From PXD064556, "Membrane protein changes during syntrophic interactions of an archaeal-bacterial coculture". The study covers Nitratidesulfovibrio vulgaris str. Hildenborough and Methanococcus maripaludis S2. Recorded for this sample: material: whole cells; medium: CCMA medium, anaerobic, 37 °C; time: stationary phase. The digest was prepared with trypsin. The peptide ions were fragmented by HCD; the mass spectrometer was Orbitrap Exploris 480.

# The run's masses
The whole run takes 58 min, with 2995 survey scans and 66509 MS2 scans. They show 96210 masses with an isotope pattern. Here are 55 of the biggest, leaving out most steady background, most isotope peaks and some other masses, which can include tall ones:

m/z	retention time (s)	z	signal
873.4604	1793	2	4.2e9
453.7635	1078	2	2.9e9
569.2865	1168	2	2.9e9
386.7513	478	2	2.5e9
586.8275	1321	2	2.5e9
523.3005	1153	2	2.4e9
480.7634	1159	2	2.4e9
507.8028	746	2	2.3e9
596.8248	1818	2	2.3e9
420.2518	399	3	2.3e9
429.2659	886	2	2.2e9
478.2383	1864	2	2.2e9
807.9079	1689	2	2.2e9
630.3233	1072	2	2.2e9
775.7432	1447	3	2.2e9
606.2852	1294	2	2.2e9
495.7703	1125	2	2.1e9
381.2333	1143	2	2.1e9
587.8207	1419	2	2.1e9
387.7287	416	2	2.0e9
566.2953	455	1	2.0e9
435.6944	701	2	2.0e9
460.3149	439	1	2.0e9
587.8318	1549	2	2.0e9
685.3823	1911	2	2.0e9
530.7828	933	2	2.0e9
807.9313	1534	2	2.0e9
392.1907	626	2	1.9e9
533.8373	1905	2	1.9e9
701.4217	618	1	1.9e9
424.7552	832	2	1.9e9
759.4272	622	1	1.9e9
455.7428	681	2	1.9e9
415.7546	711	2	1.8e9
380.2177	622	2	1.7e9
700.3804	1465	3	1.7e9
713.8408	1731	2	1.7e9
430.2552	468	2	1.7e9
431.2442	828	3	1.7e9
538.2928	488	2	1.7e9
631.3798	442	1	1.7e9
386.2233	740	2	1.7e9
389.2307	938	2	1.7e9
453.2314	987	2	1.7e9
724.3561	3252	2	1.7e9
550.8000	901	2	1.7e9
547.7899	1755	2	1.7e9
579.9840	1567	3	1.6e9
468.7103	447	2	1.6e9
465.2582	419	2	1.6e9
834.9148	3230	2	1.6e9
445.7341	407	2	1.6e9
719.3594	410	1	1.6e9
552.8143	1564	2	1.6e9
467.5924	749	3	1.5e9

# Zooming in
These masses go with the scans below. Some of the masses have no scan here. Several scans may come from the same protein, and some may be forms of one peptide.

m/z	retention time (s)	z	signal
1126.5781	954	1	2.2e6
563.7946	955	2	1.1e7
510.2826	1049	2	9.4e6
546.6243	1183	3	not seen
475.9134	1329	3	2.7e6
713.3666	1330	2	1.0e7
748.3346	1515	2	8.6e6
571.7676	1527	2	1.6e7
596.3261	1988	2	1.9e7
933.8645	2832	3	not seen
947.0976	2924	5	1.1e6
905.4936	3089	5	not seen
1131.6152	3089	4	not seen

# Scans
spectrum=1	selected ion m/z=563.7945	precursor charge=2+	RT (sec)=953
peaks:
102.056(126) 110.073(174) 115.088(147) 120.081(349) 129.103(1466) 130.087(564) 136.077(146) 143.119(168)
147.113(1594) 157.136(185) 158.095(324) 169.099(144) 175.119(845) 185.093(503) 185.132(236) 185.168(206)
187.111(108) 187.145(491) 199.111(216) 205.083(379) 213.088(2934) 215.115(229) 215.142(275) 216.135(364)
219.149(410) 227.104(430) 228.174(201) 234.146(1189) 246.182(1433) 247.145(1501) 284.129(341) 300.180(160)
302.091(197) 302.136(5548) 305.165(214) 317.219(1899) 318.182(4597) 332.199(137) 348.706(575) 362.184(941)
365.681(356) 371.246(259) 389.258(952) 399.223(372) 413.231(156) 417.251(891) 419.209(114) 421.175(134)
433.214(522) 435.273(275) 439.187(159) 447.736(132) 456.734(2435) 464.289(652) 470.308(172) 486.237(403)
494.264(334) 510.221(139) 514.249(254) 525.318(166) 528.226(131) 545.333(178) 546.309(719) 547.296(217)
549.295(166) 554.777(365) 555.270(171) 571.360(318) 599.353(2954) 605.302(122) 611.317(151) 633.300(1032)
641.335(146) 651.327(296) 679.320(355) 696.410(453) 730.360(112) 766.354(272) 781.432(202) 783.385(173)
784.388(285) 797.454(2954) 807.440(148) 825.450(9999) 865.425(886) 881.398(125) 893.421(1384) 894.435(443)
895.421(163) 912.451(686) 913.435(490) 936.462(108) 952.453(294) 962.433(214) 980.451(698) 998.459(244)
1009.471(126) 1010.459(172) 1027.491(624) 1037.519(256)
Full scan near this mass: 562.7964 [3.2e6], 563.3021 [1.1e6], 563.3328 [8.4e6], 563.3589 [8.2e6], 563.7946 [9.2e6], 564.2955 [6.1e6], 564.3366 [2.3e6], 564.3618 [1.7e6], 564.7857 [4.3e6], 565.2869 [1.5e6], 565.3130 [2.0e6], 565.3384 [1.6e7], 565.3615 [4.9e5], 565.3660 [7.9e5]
Annotation: y2 at 205.083; y3 at 302.136; y5 at 528.226; y8 at 912.451; y8^2 at 456.734; b2 at 215.142; b3 at 371.246; b4 at 470.308; b5 at 599.353; b5^2 at 300.180; b6 at 696.410; b6^2 at 348.706; b7 at 825.450; b7^2 at 413.231; b9 at 1037.519; y3-18 at 284.129; y5-18 at 510.221; y8-18 at 894.435; y8-17 at 895.421; b7-18 at 807.440; a2 at 187.145; a5 at 571.360; a7 at 797.454; precursor-18^2 at 554.777; precursor-17^2 at 555.270; int PEPD at 439.187; E immonium at 102.056
Possible sequences:
  TIRVEPEPDA (99%)
Protein: CBS domain containing protein (Dvul_1330, A0A0H3A9Z9, Nitratidesulfovibrio vulgaris)
Further peaks fit a co-eluting peptide: VDDRFPYSK [z=2] - y1 at 147.113; y2 at 234.146; y4 at 494.264; b5 at 633.300; y5 at 641.335; b6 at 730.360; b7 at 893.421; b8 at 980.451; y8 at 1027.491

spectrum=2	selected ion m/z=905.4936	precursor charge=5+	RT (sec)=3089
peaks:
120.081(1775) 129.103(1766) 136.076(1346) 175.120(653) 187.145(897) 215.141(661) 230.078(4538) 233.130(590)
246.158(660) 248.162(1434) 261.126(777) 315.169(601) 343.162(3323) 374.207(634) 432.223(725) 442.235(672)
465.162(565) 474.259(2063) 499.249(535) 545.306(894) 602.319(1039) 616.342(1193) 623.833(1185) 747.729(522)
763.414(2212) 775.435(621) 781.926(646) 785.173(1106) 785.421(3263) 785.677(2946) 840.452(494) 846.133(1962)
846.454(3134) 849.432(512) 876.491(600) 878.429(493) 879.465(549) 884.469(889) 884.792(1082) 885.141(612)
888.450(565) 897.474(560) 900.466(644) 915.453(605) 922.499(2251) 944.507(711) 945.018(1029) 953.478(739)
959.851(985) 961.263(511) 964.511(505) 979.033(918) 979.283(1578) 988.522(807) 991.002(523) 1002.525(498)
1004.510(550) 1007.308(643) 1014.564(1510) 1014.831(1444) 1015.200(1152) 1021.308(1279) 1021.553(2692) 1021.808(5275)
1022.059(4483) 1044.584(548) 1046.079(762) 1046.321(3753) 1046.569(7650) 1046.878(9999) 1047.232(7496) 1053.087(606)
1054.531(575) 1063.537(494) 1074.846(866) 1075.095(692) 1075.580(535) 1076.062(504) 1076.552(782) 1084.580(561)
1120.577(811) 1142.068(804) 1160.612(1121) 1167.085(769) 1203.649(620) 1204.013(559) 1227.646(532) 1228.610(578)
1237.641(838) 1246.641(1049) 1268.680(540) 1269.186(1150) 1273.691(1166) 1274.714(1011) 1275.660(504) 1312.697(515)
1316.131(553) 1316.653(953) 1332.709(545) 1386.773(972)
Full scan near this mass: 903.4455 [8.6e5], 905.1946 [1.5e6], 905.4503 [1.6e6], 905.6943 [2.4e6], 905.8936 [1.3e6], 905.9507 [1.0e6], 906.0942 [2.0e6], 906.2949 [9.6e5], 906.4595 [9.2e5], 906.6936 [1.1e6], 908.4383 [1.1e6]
Annotation: y2 at 248.162; y4 at 474.259; y8 at 964.511; y13^2 at 781.926; y16^2 at 944.507; y19^2 at 1120.577; y22^2 at 1268.680; y22^3 at 846.133; y23^3 at 884.469; y25^3 at 959.851; y27^3 at 1046.569; b2 at 230.078; b3 at 343.162; b4 at 442.235; b5 at 499.249; b8 at 846.454; b11 at 1160.612; b12 at 1273.691; b13 at 1386.773; b24^3 at 879.465; b28^3 at 1021.553; y1-18 at 129.103; y17-18^2 at 979.033; b9-17 at 900.466; a3 at 315.169; int LPY at 374.207; int PYLLD at 602.319; F immonium at 120.081; Y immonium at 136.076; y22^2 13C at 1269.186
Possible sequences:
  DNIVGIAYAKDLLPYLLDPAKHQSPIDTLMRPPFFVPETK (90%)
Protein: CBS domain containing protein (Dvul_1330, A0A0H3A9Z9, Nitratidesulfovibrio vulgaris)

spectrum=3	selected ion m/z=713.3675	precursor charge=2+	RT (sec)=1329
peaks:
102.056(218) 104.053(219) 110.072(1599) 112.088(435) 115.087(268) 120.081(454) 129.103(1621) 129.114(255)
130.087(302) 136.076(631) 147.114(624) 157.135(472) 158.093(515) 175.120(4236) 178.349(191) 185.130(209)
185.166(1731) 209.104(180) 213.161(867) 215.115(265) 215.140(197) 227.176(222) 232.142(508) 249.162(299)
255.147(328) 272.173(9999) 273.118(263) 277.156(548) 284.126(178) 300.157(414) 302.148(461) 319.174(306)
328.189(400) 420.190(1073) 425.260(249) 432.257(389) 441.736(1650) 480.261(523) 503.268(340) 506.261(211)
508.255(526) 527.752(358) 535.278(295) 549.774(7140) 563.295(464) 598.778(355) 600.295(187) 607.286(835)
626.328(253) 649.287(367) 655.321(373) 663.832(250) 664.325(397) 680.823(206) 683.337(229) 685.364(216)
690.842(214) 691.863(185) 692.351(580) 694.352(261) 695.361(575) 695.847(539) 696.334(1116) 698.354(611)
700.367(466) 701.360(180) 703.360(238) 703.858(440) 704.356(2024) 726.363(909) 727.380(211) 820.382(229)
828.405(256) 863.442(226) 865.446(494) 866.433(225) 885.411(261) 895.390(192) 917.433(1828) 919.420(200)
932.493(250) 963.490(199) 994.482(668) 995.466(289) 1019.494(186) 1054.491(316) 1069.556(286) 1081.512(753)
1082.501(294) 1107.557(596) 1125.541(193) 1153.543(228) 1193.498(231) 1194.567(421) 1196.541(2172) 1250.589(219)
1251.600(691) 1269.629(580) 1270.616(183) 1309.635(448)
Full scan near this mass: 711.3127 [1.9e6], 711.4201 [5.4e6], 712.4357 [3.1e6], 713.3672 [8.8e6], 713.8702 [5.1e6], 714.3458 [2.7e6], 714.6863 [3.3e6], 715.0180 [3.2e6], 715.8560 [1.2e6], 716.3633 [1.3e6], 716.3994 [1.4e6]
Annotation: y1 at 175.120; y2 at 232.142; y3 at 319.174; y4 at 432.257; y5 at 563.295; y6 at 726.363; y7^2 at 441.736; y8^2 at 506.261; y9^2 at 549.774; y10^2 at 607.286; y11^2 at 663.832; b2 at 213.161; b3 at 328.189; b6 at 700.367; b7 at 863.442; b8 at 994.482; b9 at 1107.557; b10 at 1194.567; b11 at 1251.600; y1-17 at 158.093; y2-17 at 215.115; y3-17 at 302.148; y7-17 at 865.446; y9-17 at 1081.512; y10-17 at 1196.541; y10-17^2 at 598.778; y11-17 at 1309.635; y11-17^2 at 655.321; b6-17 at 683.337; a2 at 185.166; precursor-18^2 at 704.356; E immonium at 102.056; M immonium at 104.053; R-17 immonium at 112.088; R immonium at 129.114; Y immonium at 136.076
Possible sequences:
  VLDSERYMLSGR (99%)
Protein: CBS domain containing protein (Dvul_1330, A0A0H3A9Z9, Nitratidesulfovibrio vulgaris)

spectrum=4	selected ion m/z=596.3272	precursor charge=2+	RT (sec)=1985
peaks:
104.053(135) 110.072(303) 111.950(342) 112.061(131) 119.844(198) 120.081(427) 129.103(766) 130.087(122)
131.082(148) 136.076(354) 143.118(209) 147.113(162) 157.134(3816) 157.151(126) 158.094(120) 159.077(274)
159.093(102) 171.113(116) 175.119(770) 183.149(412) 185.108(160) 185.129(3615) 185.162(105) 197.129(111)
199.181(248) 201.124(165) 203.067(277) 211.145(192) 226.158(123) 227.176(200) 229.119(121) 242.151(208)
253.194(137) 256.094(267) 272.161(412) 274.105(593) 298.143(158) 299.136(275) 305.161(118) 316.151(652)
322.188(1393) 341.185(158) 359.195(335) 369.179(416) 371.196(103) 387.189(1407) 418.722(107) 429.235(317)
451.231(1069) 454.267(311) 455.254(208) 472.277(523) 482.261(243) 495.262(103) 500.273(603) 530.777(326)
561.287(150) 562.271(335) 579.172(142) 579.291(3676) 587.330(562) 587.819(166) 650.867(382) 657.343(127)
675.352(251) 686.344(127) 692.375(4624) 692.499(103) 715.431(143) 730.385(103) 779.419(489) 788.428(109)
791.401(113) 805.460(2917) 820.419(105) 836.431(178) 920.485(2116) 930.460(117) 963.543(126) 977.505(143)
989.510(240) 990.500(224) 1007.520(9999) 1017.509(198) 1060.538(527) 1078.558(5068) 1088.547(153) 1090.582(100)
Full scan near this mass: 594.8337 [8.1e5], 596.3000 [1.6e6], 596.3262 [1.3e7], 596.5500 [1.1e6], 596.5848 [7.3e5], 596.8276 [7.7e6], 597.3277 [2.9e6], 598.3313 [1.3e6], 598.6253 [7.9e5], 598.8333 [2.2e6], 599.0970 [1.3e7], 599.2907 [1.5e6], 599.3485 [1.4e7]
Annotation: y1 at 175.119; y2 at 322.188; y3 at 451.231; y4 at 579.291; y5 at 692.375; y6 at 805.460; y7 at 920.485; y8 at 1007.520; y9 at 1078.558; b2 at 185.129; b3 at 272.161; b4 at 387.189; b5 at 500.273; y1-17 at 158.094; y2-17 at 305.161; y5-17 at 675.352; y6-17 at 788.428; y8-18 at 989.510; y8-17 at 990.500; y8-18^2 at 495.262; y9-18 at 1060.538; y9-18^2 at 530.777; b4-18 at 369.179; b5-18 at 482.261; a2 at 157.134; a4 at 359.195; a5 at 472.277; int AS-28 at 131.082; int AS at 159.077; int LL-28 at 199.181; int DL-28 at 201.124; int SD at 203.067; int LL at 227.176; int DL at 229.119; int LQ at 242.151; int ASD-18 at 256.094; int ASD at 274.105; int SDL-18 at 298.143; int SDL at 316.151; int LQE at 371.196; int SDLL at 429.235; F immonium at 120.081
Possible sequences:
  IASDLLQEFR (99%)
Protein: CBS domain containing protein (Dvul_1330, A0A0H3A9Z9, Nitratidesulfovibrio vulgaris)

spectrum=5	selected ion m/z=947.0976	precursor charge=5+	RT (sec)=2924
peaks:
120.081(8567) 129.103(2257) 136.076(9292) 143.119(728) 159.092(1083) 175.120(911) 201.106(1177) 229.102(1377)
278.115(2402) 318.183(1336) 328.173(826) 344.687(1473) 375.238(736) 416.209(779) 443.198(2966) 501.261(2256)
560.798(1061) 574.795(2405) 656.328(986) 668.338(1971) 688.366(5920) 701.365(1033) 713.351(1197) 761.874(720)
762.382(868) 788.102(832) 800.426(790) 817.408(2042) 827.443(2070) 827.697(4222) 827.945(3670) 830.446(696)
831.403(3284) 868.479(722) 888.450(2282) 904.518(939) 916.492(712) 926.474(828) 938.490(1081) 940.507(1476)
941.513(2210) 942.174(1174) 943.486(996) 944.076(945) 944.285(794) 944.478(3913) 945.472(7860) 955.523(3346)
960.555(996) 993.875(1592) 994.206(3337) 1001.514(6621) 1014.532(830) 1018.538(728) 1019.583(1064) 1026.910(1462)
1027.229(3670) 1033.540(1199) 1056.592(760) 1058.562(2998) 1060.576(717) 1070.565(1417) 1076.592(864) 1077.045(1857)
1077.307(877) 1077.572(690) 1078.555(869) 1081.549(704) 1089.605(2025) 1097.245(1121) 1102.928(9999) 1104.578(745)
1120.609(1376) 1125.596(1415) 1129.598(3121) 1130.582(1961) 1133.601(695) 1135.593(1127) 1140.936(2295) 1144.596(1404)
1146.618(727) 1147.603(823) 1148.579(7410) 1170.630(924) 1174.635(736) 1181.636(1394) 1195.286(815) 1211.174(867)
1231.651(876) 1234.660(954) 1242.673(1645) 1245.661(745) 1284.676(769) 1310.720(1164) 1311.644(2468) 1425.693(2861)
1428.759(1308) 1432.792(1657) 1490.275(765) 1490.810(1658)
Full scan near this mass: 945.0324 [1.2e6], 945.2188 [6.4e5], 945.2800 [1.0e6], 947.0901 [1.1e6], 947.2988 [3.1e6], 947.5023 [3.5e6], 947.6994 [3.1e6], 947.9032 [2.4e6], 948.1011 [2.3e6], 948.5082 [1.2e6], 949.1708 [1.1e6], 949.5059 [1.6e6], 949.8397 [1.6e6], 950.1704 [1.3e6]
Annotation: nothing assigned
Possible sequences: unassigned

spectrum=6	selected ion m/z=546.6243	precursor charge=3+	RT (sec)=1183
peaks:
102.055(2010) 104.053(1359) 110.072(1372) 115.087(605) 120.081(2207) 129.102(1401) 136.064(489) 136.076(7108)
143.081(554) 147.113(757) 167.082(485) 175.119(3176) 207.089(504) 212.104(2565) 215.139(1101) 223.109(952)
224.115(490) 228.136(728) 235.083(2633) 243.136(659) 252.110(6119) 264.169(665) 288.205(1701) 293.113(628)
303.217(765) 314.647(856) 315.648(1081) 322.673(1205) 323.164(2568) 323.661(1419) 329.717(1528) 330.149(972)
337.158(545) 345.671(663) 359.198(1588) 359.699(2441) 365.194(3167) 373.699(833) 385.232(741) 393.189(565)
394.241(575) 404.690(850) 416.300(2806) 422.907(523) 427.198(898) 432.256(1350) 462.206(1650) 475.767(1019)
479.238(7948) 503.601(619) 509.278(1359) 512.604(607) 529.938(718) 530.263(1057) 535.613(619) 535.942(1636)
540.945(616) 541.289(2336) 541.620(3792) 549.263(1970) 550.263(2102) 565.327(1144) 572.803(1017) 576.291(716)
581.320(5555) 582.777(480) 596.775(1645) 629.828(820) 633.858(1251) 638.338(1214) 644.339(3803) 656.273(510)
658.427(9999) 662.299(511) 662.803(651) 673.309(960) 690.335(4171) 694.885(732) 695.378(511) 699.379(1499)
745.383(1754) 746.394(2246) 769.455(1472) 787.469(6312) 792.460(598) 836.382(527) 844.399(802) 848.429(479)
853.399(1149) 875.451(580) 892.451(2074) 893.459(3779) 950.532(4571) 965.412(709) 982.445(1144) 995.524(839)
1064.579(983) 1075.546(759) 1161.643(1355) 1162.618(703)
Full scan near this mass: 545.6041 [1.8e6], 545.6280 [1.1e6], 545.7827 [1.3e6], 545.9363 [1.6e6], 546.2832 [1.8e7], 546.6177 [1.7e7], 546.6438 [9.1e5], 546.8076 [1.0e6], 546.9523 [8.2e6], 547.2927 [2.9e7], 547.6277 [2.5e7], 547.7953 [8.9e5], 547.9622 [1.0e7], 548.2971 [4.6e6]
Annotation: nothing assigned
Possible sequences: unknown
A peptide near this m/z would explain some peaks: NHLNPNYELEKLR [z=3] - y1 at 175.119; b2 at 252.110; y2 at 288.205; b3 at 365.194; y3 at 416.300; b4 at 479.238; b5 at 576.291; y5 at 658.427; b6 at 690.335; y6 at 787.469; b7 at 853.399; y7 at 950.532; y8 at 1064.579

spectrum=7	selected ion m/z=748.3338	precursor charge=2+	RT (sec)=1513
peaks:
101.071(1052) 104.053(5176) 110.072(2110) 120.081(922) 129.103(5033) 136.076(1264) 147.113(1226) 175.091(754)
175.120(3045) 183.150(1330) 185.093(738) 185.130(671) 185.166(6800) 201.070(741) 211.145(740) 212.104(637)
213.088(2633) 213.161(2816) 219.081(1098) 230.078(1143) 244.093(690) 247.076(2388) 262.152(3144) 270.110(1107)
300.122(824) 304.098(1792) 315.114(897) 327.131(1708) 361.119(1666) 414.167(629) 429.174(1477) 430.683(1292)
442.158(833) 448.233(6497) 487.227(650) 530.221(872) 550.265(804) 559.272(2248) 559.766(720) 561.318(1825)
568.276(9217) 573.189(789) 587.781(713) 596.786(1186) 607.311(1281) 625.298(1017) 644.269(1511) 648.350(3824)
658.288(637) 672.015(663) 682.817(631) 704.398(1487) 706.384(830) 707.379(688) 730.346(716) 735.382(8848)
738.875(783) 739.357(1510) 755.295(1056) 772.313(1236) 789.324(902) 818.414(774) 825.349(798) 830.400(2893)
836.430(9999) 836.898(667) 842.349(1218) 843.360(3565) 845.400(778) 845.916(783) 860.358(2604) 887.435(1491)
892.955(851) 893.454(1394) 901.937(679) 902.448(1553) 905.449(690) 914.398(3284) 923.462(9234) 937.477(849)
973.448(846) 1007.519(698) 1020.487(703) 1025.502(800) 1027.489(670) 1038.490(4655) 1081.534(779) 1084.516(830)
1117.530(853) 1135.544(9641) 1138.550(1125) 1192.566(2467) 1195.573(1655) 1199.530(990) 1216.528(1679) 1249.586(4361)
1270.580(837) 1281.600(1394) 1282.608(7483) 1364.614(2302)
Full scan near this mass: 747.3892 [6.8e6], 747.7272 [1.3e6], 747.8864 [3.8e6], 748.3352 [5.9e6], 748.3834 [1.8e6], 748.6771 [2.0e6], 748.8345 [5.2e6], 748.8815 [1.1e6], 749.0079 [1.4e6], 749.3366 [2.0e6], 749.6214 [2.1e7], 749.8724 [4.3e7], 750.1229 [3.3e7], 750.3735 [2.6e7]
Annotation: y1 at 175.120; y2 at 262.152; y3 at 448.233; y4 at 561.318; y5 at 648.350; y6 at 735.382; y7 at 836.430; y8 at 923.462; y9 at 1038.490; y10 at 1135.544; y10^2 at 568.276; y11 at 1192.566; y11^2 at 596.786; y12 at 1249.586; y12^2 at 625.298; y13 at 1364.614; y13^2 at 682.817; b2 at 247.076; b3 at 304.098; b4 at 361.119; y7-18 at 818.414; y8-18 at 905.449; y9-18 at 1020.487; y10-18 at 1117.530; y10-18^2 at 559.272; y10-17^2 at 559.766; y11-18^2 at 587.781; a2 at 219.081; int PD-28 at 185.093; int GGP at 212.104; int PD at 213.088; int DGG at 230.078; int GPD at 270.110; int PDS at 300.122; int DGGP at 327.131; M immonium at 104.053
Possible sequences:
  MDGGPDSTSSIWSR (99%)
Protein: CBS domain containing protein (Dvul_1330, A0A0H3A9Z9, Nitratidesulfovibrio vulgaris)

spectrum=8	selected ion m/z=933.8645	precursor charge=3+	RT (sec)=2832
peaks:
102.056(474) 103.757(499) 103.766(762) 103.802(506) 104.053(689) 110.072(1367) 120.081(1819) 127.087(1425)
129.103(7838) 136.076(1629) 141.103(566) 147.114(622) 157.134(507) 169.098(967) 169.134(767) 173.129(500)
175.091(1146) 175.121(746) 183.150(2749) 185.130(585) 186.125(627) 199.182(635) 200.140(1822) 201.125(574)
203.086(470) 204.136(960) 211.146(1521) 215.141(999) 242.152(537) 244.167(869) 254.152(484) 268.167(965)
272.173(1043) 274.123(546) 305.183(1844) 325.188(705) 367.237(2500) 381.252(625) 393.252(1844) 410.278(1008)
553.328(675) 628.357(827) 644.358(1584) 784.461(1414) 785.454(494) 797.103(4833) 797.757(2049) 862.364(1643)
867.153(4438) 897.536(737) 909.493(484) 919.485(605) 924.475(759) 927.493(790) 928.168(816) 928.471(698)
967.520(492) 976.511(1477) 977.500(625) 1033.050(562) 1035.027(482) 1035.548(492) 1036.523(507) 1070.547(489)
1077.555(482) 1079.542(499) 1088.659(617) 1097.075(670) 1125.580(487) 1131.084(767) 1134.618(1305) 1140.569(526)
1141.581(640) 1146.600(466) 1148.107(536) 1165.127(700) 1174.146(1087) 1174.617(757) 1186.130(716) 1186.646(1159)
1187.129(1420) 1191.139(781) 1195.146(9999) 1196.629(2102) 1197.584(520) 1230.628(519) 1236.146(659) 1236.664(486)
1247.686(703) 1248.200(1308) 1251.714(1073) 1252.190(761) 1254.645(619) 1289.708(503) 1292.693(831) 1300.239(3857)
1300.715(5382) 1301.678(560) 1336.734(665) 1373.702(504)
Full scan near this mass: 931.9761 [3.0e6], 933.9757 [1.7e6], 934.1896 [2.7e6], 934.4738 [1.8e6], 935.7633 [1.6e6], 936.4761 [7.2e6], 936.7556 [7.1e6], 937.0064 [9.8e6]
Annotation: nothing assigned
Possible sequences: none found

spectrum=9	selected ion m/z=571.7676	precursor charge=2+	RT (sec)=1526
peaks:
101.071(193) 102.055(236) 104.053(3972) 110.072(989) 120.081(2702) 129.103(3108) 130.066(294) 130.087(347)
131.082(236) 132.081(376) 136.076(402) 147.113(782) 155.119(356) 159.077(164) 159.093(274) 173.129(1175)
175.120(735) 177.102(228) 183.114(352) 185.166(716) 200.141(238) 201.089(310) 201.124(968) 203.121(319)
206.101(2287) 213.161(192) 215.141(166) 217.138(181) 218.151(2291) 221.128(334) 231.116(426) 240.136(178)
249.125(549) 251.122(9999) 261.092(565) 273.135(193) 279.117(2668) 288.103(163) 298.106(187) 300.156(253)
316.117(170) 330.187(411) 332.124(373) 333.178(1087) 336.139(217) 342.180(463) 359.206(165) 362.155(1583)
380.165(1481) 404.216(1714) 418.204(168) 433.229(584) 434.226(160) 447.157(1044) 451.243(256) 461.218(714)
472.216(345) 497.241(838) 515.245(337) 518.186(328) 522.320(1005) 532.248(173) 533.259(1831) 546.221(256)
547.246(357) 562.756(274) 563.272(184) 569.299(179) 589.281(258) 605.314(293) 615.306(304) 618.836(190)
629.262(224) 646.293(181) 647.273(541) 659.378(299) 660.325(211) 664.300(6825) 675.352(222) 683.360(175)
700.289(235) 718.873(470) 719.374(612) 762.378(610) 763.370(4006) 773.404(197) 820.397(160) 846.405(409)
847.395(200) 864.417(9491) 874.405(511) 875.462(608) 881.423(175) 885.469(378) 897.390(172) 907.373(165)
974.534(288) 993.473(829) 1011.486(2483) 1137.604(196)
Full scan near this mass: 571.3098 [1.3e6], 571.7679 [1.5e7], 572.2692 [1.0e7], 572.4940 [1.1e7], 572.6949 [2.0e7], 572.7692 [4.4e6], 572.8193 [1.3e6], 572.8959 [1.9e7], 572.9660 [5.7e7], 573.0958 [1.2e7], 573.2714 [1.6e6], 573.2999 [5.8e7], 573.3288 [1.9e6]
Annotation: y1 at 147.113; y2 at 218.151; y3 at 333.178; y4 at 404.216; y5 at 533.259; y6 at 664.300; y7 at 763.370; y8 at 864.417; y9 at 1011.486; b2 at 279.117; b3 at 380.165; y1-18 at 129.103; y1-17 at 130.087; y2-18 at 200.141; y2-17 at 201.124; y5-18 at 515.245; y6-18 at 646.293; y6-17 at 647.273; y8-18 at 846.405; y8-17 at 847.395; y9-18 at 993.473; y9-18^2 at 497.241; b3-18 at 362.155; b8-18 at 907.373; a2 at 251.122; int EA at 201.089; int VM-28 at 203.121; int FT-28 at 221.128; int VM at 231.116; int FT at 249.125; int ME at 261.092; int EAD-18 at 298.106; int EAD at 316.117; int MEAD at 447.157; E immonium at 102.055; M immonium at 104.053; F immonium at 120.081
Possible sequences:
  MFTVMEADAK (99%)
Protein: CBS domain containing protein (Dvul_1330, A0A0H3A9Z9, Nitratidesulfovibrio vulgaris)

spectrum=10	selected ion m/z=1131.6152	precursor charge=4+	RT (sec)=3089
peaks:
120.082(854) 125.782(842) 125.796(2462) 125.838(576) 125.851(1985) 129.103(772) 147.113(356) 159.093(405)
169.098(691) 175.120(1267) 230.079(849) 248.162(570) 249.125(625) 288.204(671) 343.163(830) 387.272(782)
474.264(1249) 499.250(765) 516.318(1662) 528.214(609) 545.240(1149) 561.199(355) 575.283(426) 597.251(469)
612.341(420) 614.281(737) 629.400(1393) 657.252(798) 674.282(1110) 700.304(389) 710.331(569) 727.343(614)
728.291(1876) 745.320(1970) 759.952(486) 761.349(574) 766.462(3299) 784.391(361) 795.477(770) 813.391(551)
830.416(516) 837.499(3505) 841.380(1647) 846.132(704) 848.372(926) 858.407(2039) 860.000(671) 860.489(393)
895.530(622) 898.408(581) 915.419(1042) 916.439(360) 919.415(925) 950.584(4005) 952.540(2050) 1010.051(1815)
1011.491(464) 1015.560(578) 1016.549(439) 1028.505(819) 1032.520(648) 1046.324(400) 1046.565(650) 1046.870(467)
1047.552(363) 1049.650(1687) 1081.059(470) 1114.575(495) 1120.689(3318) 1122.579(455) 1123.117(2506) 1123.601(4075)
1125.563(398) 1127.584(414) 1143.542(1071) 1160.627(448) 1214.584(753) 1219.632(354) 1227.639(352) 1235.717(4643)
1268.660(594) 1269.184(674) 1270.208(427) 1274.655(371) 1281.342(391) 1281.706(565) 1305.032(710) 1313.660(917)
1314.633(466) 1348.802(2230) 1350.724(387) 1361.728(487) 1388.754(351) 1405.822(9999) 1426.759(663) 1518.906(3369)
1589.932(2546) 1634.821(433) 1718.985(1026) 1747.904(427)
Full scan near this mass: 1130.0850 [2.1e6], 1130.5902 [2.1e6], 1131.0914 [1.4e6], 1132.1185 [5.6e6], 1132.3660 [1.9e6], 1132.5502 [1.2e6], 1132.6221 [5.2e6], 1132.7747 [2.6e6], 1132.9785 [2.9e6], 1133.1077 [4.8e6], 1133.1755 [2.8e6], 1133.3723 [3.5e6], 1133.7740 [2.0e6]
Same neutral mass as scan 2, in a different charge state and at about the same time. Shared peaks include that scan's b2, b3, b5, y2, y4, y22^2, y22^3 and y27^3.
Annotation: y1 at 147.113; y2 at 248.162; y4 at 474.264; y22^2 at 1268.660; y22^3 at 846.132; y27^3 at 1046.565; b2 at 230.079; b3 at 343.163; b5 at 499.250; b6 at 612.341; b33^3 at 1219.632; b36^3 at 1350.724; y1-18 at 129.103; y14-18^2 at 830.416; F immonium at 120.082
Possible sequences:
  DNIVGIAYAKDLLPYLLDPAKHQSPIDTLMRPPFFVPETK (90%)
Protein: CBS domain containing protein (Dvul_1330, A0A0H3A9Z9, Nitratidesulfovibrio vulgaris)

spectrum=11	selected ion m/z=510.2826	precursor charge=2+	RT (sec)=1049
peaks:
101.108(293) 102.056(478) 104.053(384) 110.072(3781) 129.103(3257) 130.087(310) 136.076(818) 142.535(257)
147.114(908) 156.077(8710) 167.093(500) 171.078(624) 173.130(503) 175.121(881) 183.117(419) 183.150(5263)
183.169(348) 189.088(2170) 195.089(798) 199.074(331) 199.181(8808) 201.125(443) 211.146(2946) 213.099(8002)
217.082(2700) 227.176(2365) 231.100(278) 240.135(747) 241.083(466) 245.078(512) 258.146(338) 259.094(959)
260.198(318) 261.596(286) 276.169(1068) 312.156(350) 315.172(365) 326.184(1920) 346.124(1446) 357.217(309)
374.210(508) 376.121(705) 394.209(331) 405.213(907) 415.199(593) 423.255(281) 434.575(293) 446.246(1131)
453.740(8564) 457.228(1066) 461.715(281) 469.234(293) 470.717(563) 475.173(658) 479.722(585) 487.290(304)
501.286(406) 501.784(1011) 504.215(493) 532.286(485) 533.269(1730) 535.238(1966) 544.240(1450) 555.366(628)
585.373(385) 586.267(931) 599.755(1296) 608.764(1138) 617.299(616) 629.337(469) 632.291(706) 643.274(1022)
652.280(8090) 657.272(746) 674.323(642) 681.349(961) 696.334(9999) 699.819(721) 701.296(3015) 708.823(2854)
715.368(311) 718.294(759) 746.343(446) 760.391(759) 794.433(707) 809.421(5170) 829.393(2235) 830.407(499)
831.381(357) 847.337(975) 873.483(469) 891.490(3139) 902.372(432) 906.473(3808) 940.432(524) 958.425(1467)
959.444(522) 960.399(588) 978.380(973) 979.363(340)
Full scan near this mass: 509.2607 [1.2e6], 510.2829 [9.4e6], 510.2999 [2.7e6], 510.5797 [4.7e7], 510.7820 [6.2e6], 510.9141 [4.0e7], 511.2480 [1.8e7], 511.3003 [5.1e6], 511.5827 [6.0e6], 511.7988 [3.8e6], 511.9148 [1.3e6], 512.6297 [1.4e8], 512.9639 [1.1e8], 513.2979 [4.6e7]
Annotation: y1 at 175.121; y2 at 276.169; y3 at 405.213; y4 at 533.269; y5 at 696.334; y6 at 809.421; y7 at 906.473; y7^2 at 453.740; b2 at 211.146; b4 at 487.290; a2 at 183.150; int PIY at 374.210; E immonium at 102.056; Y immonium at 136.076
Possible sequences:
  IPIYQETR (99%)
Protein: CBS domain containing protein (Dvul_1330, A0A0H3A9Z9, Nitratidesulfovibrio vulgaris)
Further peaks fit a co-eluting peptide: ILSEEEKDEMIGH [z=3] - y1 at 156.077; y2 at 213.099; b2 at 227.176; y3 at 326.184; y4 at 457.228; y5 at 586.267; y6 at 701.296; y7 at 829.393

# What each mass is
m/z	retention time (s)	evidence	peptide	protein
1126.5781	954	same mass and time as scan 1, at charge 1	TIRVEPEPDA	CBS domain containing protein (A0A0H3A9Z9)
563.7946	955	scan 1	TIRVEPEPDA	CBS domain containing protein (A0A0H3A9Z9)
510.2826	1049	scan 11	IPIYQETR	CBS domain containing protein (A0A0H3A9Z9)
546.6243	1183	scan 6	unknown	-
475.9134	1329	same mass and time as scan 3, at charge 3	VLDSERYMLSGR	CBS domain containing protein (A0A0H3A9Z9)
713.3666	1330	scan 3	VLDSERYMLSGR	CBS domain containing protein (A0A0H3A9Z9)
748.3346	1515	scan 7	MDGGPDSTSSIWSR	CBS domain containing protein (A0A0H3A9Z9)
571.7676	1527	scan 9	MFTVMEADAK	CBS domain containing protein (A0A0H3A9Z9)
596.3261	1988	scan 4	IASDLLQEFR	CBS domain containing protein (A0A0H3A9Z9)
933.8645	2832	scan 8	unknown	-
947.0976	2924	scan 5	unknown	-
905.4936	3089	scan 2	DNIVGIAYAKDLLPYLLDPAKHQSPIDTLMRPPFFVPETK	CBS domain containing protein (A0A0H3A9Z9)
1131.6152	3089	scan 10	DNIVGIAYAKDLLPYLLDPAKHQSPIDTLMRPPFFVPETK	CBS domain containing protein (A0A0H3A9Z9)

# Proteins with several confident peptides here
- Scans 1, 2, 3, 4, 7, 9, 10 and 11: 7 peptides of CBS domain containing protein (Dvul_1330, A0A0H3A9Z9, Nitratidesulfovibrio vulgaris). These scans cover residues 1-14, 93-150, 197-208, 253-262 and 266-275 of its 275 residues.